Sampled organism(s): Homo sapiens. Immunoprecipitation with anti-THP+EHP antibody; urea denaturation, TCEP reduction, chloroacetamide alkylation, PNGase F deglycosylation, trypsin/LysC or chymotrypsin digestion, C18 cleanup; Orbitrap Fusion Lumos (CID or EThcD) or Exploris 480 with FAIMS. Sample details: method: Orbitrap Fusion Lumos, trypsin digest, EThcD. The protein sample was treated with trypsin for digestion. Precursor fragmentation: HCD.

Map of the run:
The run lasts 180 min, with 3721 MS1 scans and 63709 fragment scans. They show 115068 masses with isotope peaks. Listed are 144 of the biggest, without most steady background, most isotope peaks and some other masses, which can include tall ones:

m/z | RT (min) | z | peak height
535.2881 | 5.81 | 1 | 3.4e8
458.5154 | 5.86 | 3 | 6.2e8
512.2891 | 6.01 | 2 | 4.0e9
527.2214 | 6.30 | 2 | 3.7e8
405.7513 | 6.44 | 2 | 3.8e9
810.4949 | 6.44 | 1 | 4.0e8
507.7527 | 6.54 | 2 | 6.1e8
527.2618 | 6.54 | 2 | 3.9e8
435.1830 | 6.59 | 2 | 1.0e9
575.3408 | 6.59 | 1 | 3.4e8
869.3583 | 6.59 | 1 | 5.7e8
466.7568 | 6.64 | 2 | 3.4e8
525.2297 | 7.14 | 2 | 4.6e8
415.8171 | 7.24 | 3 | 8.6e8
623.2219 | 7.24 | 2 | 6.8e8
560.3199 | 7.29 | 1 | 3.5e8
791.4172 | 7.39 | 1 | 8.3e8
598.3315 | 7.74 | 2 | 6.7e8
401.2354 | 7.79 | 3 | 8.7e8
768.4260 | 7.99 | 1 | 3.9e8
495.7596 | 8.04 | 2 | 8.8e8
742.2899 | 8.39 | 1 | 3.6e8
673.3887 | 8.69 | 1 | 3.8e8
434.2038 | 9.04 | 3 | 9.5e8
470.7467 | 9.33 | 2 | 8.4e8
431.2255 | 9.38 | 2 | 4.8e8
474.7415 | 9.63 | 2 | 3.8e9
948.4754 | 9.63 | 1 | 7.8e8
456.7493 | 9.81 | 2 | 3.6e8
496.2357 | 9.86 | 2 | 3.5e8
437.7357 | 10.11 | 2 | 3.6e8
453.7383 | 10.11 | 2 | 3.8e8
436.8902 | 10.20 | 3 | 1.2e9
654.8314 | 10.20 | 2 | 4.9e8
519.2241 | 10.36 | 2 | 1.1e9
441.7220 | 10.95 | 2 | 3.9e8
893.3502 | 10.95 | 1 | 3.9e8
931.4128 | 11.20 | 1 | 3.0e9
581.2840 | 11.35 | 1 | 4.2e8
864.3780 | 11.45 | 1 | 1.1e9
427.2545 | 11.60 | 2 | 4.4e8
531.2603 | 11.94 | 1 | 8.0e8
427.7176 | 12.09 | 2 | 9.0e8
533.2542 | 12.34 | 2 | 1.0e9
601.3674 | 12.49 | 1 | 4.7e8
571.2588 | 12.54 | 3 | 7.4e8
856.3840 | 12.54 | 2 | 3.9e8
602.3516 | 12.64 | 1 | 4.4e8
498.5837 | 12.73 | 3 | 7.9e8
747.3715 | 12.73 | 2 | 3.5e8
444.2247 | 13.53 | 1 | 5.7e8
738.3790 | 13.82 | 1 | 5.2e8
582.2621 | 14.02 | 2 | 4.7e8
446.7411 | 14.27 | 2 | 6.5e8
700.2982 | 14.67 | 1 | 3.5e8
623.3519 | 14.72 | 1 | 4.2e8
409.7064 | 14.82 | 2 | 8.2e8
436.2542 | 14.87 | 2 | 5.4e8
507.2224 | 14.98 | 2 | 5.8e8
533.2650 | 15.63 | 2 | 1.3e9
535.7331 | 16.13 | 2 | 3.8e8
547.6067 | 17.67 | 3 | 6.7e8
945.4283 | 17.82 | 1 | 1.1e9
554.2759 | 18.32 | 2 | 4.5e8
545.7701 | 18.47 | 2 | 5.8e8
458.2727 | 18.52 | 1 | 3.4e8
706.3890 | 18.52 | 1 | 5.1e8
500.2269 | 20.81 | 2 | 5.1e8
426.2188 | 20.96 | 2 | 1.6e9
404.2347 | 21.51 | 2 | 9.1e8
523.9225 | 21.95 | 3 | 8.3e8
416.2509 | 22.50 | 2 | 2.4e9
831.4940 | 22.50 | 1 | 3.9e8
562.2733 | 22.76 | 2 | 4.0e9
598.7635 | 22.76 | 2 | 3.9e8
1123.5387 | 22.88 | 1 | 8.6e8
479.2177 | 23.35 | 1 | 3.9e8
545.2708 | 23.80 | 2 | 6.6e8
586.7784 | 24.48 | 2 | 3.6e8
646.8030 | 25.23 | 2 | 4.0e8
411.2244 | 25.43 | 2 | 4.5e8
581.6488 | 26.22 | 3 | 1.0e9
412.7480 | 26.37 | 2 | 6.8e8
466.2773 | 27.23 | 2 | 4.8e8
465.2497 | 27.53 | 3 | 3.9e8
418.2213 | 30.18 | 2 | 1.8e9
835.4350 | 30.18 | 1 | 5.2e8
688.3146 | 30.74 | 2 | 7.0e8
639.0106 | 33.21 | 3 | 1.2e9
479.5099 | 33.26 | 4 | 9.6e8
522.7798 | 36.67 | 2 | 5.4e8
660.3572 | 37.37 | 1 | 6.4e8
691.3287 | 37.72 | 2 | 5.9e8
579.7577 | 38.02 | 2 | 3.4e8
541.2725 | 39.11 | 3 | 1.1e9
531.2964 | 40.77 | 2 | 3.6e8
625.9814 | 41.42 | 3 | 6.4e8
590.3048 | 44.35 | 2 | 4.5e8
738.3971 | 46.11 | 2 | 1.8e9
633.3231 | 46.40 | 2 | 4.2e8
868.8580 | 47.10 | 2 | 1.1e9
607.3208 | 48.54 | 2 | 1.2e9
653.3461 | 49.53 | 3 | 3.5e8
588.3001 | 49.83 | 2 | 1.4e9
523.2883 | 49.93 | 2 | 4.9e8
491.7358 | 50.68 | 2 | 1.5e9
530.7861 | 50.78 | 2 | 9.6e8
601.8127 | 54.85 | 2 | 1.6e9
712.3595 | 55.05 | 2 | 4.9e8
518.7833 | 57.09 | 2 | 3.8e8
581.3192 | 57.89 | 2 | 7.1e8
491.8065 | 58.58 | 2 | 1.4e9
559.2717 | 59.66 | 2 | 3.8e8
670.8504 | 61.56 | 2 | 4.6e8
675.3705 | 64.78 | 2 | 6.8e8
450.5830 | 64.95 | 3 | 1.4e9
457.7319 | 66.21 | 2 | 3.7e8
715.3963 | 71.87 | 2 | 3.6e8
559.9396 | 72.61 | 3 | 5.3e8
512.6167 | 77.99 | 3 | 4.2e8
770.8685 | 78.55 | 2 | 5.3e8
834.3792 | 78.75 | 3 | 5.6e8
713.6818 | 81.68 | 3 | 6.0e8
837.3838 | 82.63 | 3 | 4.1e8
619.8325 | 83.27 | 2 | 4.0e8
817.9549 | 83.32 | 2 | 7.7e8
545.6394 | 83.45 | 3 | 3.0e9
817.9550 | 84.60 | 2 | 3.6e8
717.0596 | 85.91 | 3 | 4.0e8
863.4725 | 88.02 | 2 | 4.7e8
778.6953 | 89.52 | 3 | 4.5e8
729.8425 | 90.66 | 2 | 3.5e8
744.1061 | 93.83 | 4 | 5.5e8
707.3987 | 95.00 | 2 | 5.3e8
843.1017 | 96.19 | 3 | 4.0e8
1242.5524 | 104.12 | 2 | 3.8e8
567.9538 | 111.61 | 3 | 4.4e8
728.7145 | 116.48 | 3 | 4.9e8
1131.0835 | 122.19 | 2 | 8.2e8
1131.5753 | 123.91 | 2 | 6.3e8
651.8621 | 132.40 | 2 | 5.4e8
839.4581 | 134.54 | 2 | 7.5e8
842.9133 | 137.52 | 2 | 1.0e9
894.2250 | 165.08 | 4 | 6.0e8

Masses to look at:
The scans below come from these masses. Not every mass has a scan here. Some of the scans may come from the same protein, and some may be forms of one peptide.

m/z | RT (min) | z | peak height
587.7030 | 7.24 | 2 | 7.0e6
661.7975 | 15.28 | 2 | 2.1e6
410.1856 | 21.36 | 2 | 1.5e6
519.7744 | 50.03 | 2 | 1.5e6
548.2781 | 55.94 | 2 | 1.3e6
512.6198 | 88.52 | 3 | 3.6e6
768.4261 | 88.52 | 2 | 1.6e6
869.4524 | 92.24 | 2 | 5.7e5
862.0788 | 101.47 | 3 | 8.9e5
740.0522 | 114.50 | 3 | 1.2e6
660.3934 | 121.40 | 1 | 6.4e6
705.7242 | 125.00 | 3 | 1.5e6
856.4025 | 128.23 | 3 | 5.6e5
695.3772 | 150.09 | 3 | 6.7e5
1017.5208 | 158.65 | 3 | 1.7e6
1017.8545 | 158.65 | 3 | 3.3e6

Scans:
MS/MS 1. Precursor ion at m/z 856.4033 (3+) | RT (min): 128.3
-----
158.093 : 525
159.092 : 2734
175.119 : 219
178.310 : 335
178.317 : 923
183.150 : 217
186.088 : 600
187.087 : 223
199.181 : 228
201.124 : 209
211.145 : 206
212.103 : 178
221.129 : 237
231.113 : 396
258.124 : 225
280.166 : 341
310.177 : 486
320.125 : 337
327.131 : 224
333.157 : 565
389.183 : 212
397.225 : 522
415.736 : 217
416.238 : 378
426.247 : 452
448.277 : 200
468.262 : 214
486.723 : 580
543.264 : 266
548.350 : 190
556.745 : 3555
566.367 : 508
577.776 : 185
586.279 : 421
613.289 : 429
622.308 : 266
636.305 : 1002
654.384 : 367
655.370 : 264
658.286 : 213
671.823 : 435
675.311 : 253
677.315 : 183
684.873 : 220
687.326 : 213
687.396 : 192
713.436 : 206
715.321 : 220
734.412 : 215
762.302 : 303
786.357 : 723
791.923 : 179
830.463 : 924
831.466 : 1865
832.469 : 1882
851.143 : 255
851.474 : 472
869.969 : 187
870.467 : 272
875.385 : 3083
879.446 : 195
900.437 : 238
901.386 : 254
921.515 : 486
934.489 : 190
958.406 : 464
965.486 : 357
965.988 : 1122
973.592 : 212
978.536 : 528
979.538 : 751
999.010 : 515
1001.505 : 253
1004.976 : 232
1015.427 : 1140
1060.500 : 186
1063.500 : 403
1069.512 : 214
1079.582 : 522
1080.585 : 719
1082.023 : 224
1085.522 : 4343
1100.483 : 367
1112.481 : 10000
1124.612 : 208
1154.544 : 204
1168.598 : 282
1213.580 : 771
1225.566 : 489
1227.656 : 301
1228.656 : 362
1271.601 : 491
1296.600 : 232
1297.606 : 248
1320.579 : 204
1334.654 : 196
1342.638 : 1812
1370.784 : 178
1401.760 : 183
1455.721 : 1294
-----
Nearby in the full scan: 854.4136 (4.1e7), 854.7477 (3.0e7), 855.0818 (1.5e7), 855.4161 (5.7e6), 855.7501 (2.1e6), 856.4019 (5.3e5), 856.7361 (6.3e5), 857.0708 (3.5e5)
Peptide: C[Pyro-carbamidomethyl]AGPGAHAGLPLWALPGGDAEC[Carbamidomethyl]PGPR
Assignment confidence: leaning
Ions assigned: {"y11": 1112.48, "b12": 1085.52, "y11^2": 556.75, "b10": 875.39, "Imm-W": 159.09, "b14": 1342.64, "b15": 1455.72, "y10": 1015.43, "b13^2": 636.31, "y7": 786.36, "b11^2": 486.72, "y1-NH3": 158.09, "PLW internal": 397.23, "b13": 1271.60, "y12": 1225.57, "y9": 958.41, "y4": 426.25, "b14^2": 671.82, "y12^2": 613.29, "y5": 586.28, "b9": 762.30, "b12^2": 543.26, "y8": 901.39, "y13 M+1": 1297.61, "y13": 1296.60, "WA internal": 258.12, "PGGD internal": 327.13, "y6": 715.32, "y1": 175.12, "LP-CO internal": 183.15, "PLWA internal": 468.26, "LP internal": 211.15, "GPG internal": 212.10}

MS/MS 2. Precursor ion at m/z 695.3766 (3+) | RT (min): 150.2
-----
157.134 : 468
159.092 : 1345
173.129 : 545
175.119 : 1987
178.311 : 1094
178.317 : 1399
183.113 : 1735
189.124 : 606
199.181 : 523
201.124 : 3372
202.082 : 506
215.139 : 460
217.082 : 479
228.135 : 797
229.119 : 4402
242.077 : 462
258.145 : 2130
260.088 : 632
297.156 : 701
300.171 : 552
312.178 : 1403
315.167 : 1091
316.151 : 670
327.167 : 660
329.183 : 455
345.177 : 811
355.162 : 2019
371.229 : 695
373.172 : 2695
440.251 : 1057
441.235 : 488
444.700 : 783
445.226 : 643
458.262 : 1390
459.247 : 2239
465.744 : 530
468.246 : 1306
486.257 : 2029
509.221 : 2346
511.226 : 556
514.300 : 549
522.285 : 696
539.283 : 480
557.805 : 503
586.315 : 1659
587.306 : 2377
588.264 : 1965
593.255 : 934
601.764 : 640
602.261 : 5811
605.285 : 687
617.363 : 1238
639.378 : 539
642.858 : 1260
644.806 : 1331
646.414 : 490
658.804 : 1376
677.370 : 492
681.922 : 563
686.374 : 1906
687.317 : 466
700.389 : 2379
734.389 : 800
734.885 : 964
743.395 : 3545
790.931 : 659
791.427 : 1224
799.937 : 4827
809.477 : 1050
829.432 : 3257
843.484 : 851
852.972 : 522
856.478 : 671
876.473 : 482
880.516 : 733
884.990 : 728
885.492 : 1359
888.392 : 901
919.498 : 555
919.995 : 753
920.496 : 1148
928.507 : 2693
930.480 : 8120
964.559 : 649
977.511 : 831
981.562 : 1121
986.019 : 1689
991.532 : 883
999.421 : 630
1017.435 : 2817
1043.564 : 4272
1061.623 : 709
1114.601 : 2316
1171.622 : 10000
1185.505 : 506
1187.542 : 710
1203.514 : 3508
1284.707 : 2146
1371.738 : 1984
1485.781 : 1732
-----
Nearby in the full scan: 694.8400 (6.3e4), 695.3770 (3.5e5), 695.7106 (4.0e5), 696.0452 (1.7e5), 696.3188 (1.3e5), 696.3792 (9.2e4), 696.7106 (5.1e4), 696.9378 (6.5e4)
Peptide: LDSGLLNSLGALTELQFHR
Assignment confidence: confident
Ions assigned: {"y10": 1171.62, "y7": 930.48, "y14^2": 799.94, "b2": 229.12, "y8": 1043.56, "y13^2": 743.40, "a2": 201.12, "y6": 829.43, "b4": 373.17, "y17^2": 928.51, "y5": 700.39, "y4": 587.31, "y9": 1114.60, "y3": 459.25, "y11": 1284.71, "SGL internal": 258.15, "b5": 486.26, "b4-H2O": 355.16, "y1": 175.12, "y12": 1371.74, "y12^2": 686.37, "y13": 1485.78, "y18^2": 986.02, "y10^2": 586.32, "y2": 312.18, "a5": 458.26, "y16^2 M+1": 885.49, "b5-H2O": 468.25, "y11^2": 642.86, "y14-NH3^2": 791.43, "y17-NH3^2 M+1": 920.50, "LNS internal": 315.17, "y13-NH3^2": 734.89, "y18-NH3^2": 977.51, "a4": 345.18, "y13-H2O^2": 734.39, "LN internal": 228.14, "y17-NH3^2": 920.00, "y16^2": 884.99, "LNS-H2O internal": 297.16, "y8^2": 522.29, "SGLL internal": 371.23, "y15^2": 856.48, "b3": 316.15, "y14-H2O^2": 790.93, "DSG internal": 260.09, "y17-H2O^2": 919.50, "y7^2": 465.74, "NS internal": 202.08, "y9^2": 557.81, "y12-H2O^2": 677.37, "y3-H2O": 441.24, "y16-NH3^2": 876.47, "DSG-H2O internal": 242.08, "LT internal": 215.14, "SLGA internal": 329.18}

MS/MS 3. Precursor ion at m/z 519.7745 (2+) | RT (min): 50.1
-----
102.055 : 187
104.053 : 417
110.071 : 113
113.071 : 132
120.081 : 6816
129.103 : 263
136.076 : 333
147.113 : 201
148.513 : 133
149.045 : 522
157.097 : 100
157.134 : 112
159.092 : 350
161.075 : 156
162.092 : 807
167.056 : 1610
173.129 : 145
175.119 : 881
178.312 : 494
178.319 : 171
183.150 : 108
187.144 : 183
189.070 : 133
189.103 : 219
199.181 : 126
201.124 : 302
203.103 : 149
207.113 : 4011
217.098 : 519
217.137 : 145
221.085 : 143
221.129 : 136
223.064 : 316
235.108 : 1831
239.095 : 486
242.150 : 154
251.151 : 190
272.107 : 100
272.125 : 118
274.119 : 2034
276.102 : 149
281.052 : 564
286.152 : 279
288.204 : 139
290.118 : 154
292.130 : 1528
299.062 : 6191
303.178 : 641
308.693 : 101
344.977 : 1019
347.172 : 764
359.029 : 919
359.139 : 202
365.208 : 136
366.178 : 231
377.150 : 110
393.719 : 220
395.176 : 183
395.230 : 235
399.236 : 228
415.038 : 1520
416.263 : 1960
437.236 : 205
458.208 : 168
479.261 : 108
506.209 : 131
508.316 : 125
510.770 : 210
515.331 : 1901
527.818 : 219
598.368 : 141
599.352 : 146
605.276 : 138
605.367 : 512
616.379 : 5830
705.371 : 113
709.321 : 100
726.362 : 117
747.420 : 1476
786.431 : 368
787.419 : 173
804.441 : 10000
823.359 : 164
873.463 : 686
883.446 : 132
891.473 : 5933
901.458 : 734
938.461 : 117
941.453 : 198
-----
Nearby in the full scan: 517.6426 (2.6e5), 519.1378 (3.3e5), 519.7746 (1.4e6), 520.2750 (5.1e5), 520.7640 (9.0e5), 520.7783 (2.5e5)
Peptide: FSGMTVLQR
Assignment confidence: confident
Ions assigned: {"y7": 804.44, "Imm-F": 120.08, "y8": 891.47, "y5": 616.38, "a2": 207.11, "b3-H2O": 274.12, "y3": 416.26, "y4": 515.33, "b2": 235.11, "b3": 292.13, "y6": 747.42, "y1": 175.12, "y8-H2O": 873.46, "y2": 303.18, "b2-H2O": 217.10, "Imm-M": 104.05, "y7-H2O": 786.43, "TV internal": 201.12, "y2-NH3": 286.15, "y3-NH3": 399.24, "y7-H2O^2": 393.72, "parent-H2O^2": 510.77, "y8-H2O^2": 437.24, "y7-NH3": 787.42, "GM-CO internal": 161.08, "LQ internal": 242.15, "GMT internal": 290.12, "SGM internal": 276.10, "y5-NH3": 599.35, "TV-CO internal": 173.13, "y5-H2O": 598.37, "b6-H2O": 605.28, "y6-H2O^2": 365.21, "GM internal": 189.07, "b5-H2O": 506.21, "SGMT internal": 377.15, "y5^2": 308.69, "GMT-H2O internal": 272.11}

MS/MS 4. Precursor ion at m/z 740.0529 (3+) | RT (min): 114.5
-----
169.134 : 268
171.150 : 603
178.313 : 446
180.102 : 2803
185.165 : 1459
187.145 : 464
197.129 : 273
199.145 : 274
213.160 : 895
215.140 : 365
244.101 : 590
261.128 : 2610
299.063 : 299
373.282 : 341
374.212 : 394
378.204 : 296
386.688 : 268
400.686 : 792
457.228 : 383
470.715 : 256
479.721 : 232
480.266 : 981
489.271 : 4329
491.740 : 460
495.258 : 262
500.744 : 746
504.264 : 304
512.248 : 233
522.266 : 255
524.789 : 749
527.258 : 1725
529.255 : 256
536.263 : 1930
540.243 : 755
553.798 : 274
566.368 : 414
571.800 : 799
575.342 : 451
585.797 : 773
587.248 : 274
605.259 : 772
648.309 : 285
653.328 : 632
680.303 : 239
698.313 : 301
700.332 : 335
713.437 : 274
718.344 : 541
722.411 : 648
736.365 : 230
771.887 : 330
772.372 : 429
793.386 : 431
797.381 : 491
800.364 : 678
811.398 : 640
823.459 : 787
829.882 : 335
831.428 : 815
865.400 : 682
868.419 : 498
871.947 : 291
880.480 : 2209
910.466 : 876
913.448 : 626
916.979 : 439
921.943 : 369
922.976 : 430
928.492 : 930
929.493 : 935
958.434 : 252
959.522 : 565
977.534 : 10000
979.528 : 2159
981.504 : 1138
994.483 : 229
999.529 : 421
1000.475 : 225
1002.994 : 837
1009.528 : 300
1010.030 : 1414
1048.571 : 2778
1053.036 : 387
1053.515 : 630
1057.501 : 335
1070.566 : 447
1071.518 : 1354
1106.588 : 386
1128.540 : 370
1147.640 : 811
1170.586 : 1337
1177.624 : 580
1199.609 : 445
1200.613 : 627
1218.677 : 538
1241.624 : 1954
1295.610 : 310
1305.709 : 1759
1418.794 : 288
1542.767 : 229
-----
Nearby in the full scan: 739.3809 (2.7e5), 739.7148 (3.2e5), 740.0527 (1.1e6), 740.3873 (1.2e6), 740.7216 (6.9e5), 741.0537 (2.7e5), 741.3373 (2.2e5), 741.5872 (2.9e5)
Peptide: LM[Oxidation]ISDSHISAVAPGTFSDLIK
Assignment confidence: confident
Ions assigned: {"y9": 977.53, "y9^2": 489.27, "y10": 1048.57, "b2": 261.13, "y8": 880.48, "b12": 1241.62, "b10^2": 536.26, "y13": 1305.71, "b10-H2O^2": 527.26, "b10": 1071.52, "b11": 1170.59, "y9-H2O^2": 480.27, "y11": 1147.64, "b7^2": 400.69, "y7": 823.46, "b11^2": 585.80, "PGTFSD internal": 605.26, "y10^2": 524.79, "b9^2": 500.74, "b7": 800.36, "y6": 722.41, "b10-H2O": 1053.52, "b8": 913.45, "b12-CH4SO": 1177.62, "y9-H2O": 959.52, "y12": 1218.68, "y3^2": 187.15, "b9-H2O^2": 491.74, "y5": 575.34, "y18^2": 922.98, "a7": 772.37, "b3": 374.21, "y20^2": 1053.04, "b11-CH4SO": 1106.59, "b8^2": 457.23, "y3": 373.28, "y14": 1418.79, "b2-CH4SO": 197.13, "b7-CH4SO": 736.37, "b9": 1000.48}

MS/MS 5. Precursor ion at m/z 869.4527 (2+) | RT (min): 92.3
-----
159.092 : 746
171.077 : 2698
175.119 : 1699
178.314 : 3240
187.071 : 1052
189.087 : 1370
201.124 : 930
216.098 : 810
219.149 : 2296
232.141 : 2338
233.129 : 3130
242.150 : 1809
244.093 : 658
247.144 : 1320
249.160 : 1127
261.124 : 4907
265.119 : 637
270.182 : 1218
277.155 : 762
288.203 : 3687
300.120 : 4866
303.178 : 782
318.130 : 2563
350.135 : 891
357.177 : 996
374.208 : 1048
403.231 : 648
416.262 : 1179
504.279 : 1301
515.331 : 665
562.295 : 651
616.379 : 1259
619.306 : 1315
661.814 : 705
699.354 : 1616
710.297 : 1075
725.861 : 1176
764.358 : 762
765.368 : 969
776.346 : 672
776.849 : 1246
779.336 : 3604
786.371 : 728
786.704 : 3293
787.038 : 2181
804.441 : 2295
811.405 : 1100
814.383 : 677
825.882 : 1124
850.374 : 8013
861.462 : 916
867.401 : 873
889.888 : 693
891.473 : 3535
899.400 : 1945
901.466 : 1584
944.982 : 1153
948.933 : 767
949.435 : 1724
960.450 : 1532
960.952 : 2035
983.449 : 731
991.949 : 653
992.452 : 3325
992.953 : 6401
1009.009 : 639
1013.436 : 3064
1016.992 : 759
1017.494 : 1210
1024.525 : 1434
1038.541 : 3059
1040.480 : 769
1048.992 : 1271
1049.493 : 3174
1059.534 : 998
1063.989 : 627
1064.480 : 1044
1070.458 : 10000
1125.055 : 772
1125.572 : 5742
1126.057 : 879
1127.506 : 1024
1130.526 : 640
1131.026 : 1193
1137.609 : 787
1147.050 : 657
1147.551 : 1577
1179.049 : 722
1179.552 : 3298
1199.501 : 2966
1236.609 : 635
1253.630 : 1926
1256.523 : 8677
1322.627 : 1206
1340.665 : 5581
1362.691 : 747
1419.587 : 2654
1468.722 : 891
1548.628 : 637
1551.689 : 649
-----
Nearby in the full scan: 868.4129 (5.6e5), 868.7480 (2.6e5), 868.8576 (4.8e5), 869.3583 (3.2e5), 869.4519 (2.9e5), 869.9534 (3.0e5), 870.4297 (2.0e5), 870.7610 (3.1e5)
Relative to scan 3, the neutral mass is about 699.36 Da heavier. Shared peaks include scan 3's y1, y2, y3, y4, y5, y7 and y8.
Peptide: GVLQSQSFSGMTVLQR
Assignment confidence: confident
Ions assigned: {"y10": 1125.57, "y12": 1340.67, "y8": 891.47, "y9": 1038.54, "y7": 804.44, "y11": 1253.63, "y1": 175.12, "y5": 616.38, "b3": 270.18, "y3": 416.26, "y13-H2O^2": 725.86, "y13": 1468.72, "y2": 303.18, "y4": 515.33, "y11-NH3": 1236.61}

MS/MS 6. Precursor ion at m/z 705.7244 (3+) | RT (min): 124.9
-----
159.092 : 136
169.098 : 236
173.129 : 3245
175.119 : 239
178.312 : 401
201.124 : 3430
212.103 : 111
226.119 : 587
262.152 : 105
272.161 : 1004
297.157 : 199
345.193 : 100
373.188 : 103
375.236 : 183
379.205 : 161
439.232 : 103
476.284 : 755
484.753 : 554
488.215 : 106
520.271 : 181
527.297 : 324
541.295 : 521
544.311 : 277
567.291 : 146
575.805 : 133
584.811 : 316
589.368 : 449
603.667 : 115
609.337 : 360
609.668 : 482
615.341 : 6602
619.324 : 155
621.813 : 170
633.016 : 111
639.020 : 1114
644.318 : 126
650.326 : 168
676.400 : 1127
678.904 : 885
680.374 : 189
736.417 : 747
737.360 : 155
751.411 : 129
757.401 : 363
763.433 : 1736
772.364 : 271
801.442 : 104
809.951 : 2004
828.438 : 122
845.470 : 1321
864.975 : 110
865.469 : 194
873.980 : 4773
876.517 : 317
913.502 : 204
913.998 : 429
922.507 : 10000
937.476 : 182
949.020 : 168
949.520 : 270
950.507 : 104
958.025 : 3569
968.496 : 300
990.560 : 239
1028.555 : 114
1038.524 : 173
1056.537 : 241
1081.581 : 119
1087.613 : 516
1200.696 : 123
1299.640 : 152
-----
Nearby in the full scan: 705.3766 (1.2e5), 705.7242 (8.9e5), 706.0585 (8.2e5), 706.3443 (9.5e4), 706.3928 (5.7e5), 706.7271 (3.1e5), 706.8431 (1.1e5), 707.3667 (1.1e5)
Peptide: SIAPGAFDRLPNLSSLTLSR
Assignment confidence: confident
Ions assigned: {"y17^2": 922.51, "y17^3": 615.34, "y16^2": 873.98, "y18^2": 958.03, "b2": 201.12, "a2": 173.13, "y14^2": 809.95, "y7": 763.43, "y15^2": 845.47, "y6": 676.40, "y18^3": 639.02, "b3": 272.16, "y12^2": 678.90, "y4": 476.28, "y13^2": 736.42, "APG internal": 226.12, "y10": 1087.61, "y5": 589.37, "y17-NH3^2": 914.00, "y8": 876.52, "y10^2": 544.31, "y18-NH3^2": 949.52, "y9": 990.56, "y1": 175.12, "AP internal": 169.10, "y17-H2O^2": 913.50, "APGA internal": 297.16, "y16-NH3^2": 865.47, "y3": 375.24, "y18-H2O^2": 949.02, "PGAFDR internal": 644.32, "y11": 1200.70, "b10": 1028.56, "PN internal": 212.10, "y16-H2O^2": 864.98, "PGAFD internal": 488.22, "y2": 262.15, "y14-NH3^2": 801.44, "PGAF internal": 373.19}

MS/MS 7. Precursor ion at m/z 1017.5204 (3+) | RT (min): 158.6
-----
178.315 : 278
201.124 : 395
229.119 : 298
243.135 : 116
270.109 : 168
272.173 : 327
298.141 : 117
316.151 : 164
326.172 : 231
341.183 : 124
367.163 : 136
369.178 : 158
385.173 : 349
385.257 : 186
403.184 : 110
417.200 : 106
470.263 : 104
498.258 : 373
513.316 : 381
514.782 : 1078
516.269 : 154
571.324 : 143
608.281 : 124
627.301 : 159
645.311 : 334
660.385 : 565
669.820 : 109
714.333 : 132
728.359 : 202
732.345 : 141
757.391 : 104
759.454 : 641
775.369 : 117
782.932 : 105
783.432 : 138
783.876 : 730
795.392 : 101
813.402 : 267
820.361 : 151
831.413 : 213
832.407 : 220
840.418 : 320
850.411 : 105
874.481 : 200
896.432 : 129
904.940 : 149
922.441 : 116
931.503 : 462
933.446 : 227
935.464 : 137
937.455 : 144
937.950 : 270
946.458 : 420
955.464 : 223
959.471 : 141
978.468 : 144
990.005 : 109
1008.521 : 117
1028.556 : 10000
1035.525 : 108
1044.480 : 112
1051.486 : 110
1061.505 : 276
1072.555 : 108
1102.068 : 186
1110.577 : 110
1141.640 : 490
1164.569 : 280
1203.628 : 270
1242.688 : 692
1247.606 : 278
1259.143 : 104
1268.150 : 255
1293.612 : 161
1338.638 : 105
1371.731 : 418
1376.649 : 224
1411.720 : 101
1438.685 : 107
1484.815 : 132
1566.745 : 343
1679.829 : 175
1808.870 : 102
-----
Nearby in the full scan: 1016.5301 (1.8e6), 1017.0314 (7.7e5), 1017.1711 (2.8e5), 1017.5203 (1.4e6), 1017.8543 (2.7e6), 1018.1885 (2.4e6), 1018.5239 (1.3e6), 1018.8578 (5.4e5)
Peptide: N[Deamidated]LSSLESVQLDHNQLETLPGDVFGALPR
Assignment confidence: confident
Ions assigned: {"y10": 1028.56, "y10^2": 514.78, "b14^2": 783.88, "y12": 1242.69, "y7": 759.45, "y6": 660.39, "y11": 1141.64, "y9": 931.50, "b17-H2O^2": 946.46, "y13": 1371.73, "a2": 201.12, "y5": 513.32, "b5-H2O": 498.26, "b4-H2O": 385.17, "b14": 1566.75, "b6": 645.31, "y2": 272.17, "b15^2": 840.42, "b2": 229.12, "y22^2": 1203.63, "b8-H2O": 813.40, "y23^2": 1268.15, "b17^2": 955.46, "b8": 831.41, "y8": 874.48, "y20-NH3^2": 1102.07, "y3": 385.26, "b15": 1679.83, "PGD internal": 270.11, "b3": 316.15, "b6-H2O": 627.30, "PGDV internal": 369.18, "b5": 516.27, "b16^2": 904.94, "y11^2": 571.32, "b7": 732.35, "b9": 959.47, "y14": 1484.82, "b7-H2O": 714.33, "b16-NH3^2": 896.43, "b14-NH3^2": 775.37, "b3-H2O": 298.14, "LE internal": 243.14, "b4": 403.18, "y20^2": 1110.58, "y18^2": 990.01, "b10": 1072.56, "b13": 1438.69, "SSLE internal": 417.20, "y23-H2O^2": 1259.14, "b16": 1808.87, "y26^2": 1411.72}

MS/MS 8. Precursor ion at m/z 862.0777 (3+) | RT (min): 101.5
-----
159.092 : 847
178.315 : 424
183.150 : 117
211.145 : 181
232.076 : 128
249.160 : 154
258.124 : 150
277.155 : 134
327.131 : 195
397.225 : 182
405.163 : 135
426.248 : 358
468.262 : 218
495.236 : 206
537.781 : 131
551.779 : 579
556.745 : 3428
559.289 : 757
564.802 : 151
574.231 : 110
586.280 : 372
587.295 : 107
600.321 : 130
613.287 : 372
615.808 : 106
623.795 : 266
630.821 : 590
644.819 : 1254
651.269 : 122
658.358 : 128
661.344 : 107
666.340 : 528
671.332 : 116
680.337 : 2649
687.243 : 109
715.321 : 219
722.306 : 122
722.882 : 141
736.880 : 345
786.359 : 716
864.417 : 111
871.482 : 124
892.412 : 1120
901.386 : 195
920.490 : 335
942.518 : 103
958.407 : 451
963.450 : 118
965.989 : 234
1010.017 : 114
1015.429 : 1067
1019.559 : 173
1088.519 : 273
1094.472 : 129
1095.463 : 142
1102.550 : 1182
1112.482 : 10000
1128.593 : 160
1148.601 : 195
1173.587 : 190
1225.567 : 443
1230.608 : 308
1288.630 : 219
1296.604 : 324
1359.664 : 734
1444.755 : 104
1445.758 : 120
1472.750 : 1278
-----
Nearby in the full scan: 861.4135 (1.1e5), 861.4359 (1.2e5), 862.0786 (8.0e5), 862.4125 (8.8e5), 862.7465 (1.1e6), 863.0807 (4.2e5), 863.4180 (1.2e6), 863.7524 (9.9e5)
Peptide: C[Carbamidomethyl]AGPGAHAGLPLWALPGGDAEC[Carbamidomethyl]PGPR
Assignment confidence: confident
Ions assigned: {"y11": 1112.48, "y11^2": 556.75, "b14^2": 680.34, "b15": 1472.75, "b13^2": 644.82, "b12": 1102.55, "b10": 892.41, "y10": 1015.43, "Imm-W": 159.09, "b14": 1359.66, "y7": 786.36, "b12^2": 551.78, "y9": 958.41, "y12": 1225.57, "y5": 586.28, "y12^2": 613.29, "y4": 426.25, "b15^2": 736.88, "y13": 1296.60, "y6": 715.32, "b13": 1288.63, "PLWA internal": 468.26, "b11^2": 495.24, "y8": 901.39, "PGGD internal": 327.13, "PLW internal": 397.23, "LP internal": 211.15, "WA internal": 258.12, "y11-NH3": 1095.46, "y11-H2O": 1094.47, "b2": 232.08, "b7": 651.27, "b8": 722.31, "a15 M+1": 1445.76, "LP-CO internal": 183.15, "b14-H2O^2": 671.33, "a10": 864.42, "a15": 1444.76}

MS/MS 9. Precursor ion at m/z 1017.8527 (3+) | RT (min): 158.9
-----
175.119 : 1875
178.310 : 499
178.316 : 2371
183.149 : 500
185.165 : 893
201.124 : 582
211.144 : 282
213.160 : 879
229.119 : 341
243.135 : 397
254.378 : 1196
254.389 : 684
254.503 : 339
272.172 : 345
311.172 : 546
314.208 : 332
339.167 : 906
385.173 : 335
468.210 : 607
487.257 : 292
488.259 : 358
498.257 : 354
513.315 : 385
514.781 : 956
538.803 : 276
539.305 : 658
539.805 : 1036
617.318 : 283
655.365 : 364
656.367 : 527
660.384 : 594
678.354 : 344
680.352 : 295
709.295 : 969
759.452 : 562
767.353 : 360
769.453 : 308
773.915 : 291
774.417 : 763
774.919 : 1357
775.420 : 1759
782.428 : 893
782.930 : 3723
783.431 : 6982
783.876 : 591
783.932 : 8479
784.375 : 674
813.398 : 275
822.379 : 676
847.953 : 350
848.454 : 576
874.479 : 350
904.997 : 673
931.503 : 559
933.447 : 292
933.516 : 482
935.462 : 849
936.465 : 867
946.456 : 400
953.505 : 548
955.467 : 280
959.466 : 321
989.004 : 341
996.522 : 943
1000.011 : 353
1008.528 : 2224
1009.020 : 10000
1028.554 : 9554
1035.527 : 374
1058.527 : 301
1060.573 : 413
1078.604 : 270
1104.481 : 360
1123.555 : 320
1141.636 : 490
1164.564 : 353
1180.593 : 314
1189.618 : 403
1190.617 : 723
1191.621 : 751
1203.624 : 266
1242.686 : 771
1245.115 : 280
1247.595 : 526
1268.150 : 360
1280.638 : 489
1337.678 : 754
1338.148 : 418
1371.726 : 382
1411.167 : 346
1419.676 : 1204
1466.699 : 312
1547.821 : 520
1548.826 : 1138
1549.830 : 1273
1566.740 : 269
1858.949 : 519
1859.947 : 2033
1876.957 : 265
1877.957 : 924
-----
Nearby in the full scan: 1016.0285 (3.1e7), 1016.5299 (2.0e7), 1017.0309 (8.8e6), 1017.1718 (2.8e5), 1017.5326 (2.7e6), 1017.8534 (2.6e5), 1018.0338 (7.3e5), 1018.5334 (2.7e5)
Peptide: N[Deamidated]LSSLESVQLDHNQLETLPGDVFGALPR with an M+1 precursor
Assignment confidence: fairly confident
Ions assigned: {"y10": 1028.55, "y1": 175.12, "y10^2": 514.78, "y12": 1242.69, "b14^2 M+1": 784.38, "y6": 660.38, "b14^2": 783.88, "a2": 201.12, "y7": 759.45, "y9": 931.50, "y11": 1141.64, "b17-H2O^2": 946.46, "y5": 513.32, "y13": 1371.73, "y23^2": 1268.15, "b5-H2O": 498.26, "y8": 874.48, "y2": 272.17, "b2": 229.12, "b4-H2O": 385.17, "b9": 959.47, "b17^2": 955.47, "b8-H2O": 813.40, "b14": 1566.74, "y22^2": 1203.62}

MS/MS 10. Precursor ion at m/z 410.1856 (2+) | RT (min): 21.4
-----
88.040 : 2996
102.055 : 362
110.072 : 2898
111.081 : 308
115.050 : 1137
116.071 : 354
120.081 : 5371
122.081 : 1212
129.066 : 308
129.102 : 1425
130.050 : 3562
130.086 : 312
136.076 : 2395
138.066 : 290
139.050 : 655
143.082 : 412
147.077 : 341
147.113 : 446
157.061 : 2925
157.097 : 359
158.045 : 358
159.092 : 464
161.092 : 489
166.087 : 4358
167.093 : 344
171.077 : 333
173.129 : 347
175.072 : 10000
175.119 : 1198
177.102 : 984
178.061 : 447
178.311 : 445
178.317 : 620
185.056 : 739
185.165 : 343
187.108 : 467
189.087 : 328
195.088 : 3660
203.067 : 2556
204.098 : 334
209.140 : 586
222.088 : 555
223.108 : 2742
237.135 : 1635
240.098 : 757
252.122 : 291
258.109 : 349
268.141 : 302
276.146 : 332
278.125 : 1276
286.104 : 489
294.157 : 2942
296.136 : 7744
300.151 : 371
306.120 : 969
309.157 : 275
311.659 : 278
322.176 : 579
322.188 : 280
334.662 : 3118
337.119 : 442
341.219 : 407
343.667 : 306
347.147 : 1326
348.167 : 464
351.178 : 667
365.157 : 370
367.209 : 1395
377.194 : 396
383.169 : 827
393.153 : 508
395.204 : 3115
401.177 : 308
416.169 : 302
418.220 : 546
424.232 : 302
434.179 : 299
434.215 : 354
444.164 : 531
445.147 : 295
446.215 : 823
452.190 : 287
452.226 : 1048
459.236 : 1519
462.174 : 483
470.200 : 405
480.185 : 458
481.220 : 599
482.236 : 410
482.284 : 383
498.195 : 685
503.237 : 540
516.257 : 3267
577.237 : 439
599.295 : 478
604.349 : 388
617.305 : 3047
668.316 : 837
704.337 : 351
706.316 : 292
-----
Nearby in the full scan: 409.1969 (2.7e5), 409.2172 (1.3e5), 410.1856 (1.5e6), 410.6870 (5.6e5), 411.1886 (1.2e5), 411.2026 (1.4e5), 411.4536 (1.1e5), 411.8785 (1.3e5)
Peptide: DSTGHVGF
Assignment confidence: confident
Ions assigned: {"a2": 175.07, "TGH internal": 296.14, "Imm-F": 120.08, "y1": 166.09, "y5": 516.26, "TGHV internal": 395.20, "y6": 617.31, "a1": 88.04, "GHV internal": 294.16, "Imm-H": 110.07, "y2": 223.11, "b2": 203.07, "y4": 459.24, "TGH-H2O internal": 278.13, "STGH internal": 383.17, "b2-H2O": 185.06, "b5": 498.20, "GHVG internal": 351.18, "y3": 322.18, "b3-H2O": 286.10, "y6-H2O": 599.30, "b5-H2O": 480.19, "a5": 470.20, "y6-H2O^2": 300.15, "y7": 704.34, "parent-H2O^2": 401.18, "y7-H2O^2": 343.67, "y6^2": 309.16}

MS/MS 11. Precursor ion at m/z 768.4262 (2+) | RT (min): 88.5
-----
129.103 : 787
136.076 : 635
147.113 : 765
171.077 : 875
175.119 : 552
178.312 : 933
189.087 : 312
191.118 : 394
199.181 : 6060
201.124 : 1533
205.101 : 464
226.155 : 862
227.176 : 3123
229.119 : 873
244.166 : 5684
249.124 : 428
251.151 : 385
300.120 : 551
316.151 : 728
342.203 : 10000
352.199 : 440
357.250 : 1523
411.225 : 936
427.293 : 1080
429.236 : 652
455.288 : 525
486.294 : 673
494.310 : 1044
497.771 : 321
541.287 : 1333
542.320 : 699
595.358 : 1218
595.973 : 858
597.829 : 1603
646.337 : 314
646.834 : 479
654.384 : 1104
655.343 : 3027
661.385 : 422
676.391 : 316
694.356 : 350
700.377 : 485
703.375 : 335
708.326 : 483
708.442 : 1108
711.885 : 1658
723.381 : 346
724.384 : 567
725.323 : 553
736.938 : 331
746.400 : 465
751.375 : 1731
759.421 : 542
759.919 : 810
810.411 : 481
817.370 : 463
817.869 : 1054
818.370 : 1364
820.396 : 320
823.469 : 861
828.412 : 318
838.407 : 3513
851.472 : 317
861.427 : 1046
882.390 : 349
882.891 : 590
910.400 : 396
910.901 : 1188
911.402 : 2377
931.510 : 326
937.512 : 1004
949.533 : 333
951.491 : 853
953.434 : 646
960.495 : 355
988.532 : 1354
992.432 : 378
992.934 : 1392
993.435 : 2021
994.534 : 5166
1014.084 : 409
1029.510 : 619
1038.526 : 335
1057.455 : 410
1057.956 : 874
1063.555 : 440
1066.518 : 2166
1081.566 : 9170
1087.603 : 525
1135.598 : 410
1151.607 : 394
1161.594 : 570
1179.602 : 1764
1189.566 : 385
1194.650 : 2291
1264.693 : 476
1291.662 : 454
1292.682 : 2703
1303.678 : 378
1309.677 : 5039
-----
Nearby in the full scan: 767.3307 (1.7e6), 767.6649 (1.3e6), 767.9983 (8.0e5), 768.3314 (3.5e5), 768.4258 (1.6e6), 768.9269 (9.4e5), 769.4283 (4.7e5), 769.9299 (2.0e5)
Peptide: LLDLSGNN[Deamidated]LTHLPK
Assignment confidence: confident
Ions assigned: {"b3": 342.20, "y10": 1081.57, "a2": 199.18, "y2": 244.17, "y9": 994.53, "y12": 1309.68, "b2": 227.18, "y12^2": 655.34, "b12": 1292.68, "y11": 1194.65, "b11": 1179.60, "y13^2": 711.89, "y11^2": 597.83, "LS internal": 201.12, "y3": 357.25, "y10^2": 541.29, "y5": 595.36, "y6": 708.44, "a4": 427.29, "y4": 494.31, "y8": 937.51, "LD internal": 229.12, "y2-H2O": 226.16, "y7": 823.47, "parent-NH3^2": 759.92, "y1-H2O": 129.10, "y1": 147.11, "DLS internal": 316.15, "b5": 542.32, "LDLS internal": 429.24, "b11-H2O": 1161.59, "parent-H2O^2": 759.42, "b4": 455.29, "y12-H2O^2 M+1": 646.83, "a12": 1264.69, "y12-H2O": 1291.66, "LTH internal": 352.20, "y10-H2O": 1063.56, "a11": 1151.61, "HL internal": 251.15, "y13-NH3^2": 703.38, "y9^2": 497.77, "b8": 828.41, "y12-H2O^2": 646.34}

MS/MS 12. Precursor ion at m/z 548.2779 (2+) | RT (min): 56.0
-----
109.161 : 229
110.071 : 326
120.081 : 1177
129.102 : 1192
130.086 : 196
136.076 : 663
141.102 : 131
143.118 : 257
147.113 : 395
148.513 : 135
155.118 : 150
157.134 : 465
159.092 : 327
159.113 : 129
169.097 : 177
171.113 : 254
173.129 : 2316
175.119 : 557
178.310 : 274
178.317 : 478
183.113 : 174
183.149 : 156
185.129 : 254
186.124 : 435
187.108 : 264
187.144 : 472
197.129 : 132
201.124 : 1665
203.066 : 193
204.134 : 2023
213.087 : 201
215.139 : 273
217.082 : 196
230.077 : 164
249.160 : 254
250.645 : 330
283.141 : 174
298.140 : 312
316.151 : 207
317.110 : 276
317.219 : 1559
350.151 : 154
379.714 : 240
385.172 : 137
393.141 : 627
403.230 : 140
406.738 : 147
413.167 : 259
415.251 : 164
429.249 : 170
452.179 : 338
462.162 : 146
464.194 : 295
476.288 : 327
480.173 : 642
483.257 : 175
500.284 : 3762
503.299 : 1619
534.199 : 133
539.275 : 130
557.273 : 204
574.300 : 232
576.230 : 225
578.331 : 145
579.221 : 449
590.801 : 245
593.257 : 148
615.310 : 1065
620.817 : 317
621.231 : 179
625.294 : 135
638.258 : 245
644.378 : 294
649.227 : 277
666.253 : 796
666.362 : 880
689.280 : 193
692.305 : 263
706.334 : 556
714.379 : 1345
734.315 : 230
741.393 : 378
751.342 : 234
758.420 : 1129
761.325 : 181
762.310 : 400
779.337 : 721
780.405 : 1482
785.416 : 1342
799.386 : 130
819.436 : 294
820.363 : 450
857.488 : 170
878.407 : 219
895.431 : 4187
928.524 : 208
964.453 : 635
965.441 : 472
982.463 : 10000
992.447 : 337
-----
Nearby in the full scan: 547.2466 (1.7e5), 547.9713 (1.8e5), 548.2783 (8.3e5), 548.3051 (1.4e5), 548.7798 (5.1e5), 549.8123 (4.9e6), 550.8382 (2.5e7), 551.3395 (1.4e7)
Peptide: ISDNYWLGK
Assignment confidence: confident
Ions assigned: {"y8": 982.46, "y7": 895.43, "a2": 173.13, "y2": 204.13, "b2": 201.12, "y4": 503.30, "y3": 317.22, "y6": 780.41, "y1-H2O": 129.10, "y5": 666.36, "b6": 779.34, "Imm-Y": 136.08, "SDNY internal": 480.17, "y8-H2O": 964.45, "DNY internal": 393.14, "y8-NH3": 965.44, "DNYW internal": 579.22, "y2-H2O": 186.12, "b6-NH3": 762.31, "y1": 147.11, "Imm-W": 159.09, "b3-H2O": 298.14, "NYW internal": 464.19, "SDN internal": 317.11, "y2-NH3": 187.11, "b4-NH3": 413.17, "LG-CO internal": 143.12, "LG internal": 171.11, "a6": 751.34, "b5-NH3": 576.23, "y7-NH3": 878.41, "b3": 316.15, "y1-NH3": 130.09, "SD internal": 203.07, "b6-H2O": 761.33, "b2-H2O": 183.11, "DN internal": 230.08, "YW internal": 350.15, "b5": 593.26, "parent-H2O^2": 539.28}

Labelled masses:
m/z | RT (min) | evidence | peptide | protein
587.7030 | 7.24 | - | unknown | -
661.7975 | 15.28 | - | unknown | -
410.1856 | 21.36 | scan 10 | DSTGHVGF | SDCBP
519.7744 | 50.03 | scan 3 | FSGMTVLQR | GP5
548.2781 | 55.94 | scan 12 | ISDNYWLGK | CNDP2
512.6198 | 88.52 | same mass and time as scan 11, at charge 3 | LLDLSGNN[Deamidated]LTHLPK | GP5
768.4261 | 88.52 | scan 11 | LLDLSGNN[Deamidated]LTHLPK | GP5
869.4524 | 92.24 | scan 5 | GVLQSQSFSGMTVLQR | GP5
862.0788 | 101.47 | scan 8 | C[Carbamidomethyl]AGPGAHAGLPLWALPGGDAEC[Carbamidomethyl]PGPR | GP5
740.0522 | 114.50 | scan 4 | LM[Oxidation]ISDSHISAVAPGTFSDLIK | GP5
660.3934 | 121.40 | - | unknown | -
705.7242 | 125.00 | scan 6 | SIAPGAFDRLPNLSSLTLSR | GP5
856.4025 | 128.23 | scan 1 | C[Pyro-carbamidomethyl]AGPGAHAGLPLWALPGGDAEC[Carbamidomethyl]PGPR (uncertain) | GP5, if the peptide is right
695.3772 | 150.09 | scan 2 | LDSGLLNSLGALTELQFHR | GP5
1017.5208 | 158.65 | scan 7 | N[Deamidated]LSSLESVQLDHNQLETLPGDVFGALPR | GP5
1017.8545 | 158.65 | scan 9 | N[Deamidated]LSSLESVQLDHNQLETLPGDVFGALPR with an M+1 precursor | GP5

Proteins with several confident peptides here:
- Scans 2, 3, 4, 5, 6, 7, 8, 9 and 11: 8 peptides of Platelet glycoprotein V (GP5, P40197). These scans cover residues 63-99, 174-187, 209-227, 232-251, 385-412 and 451-476 of its 560 residues. Scan 1 may belong here too.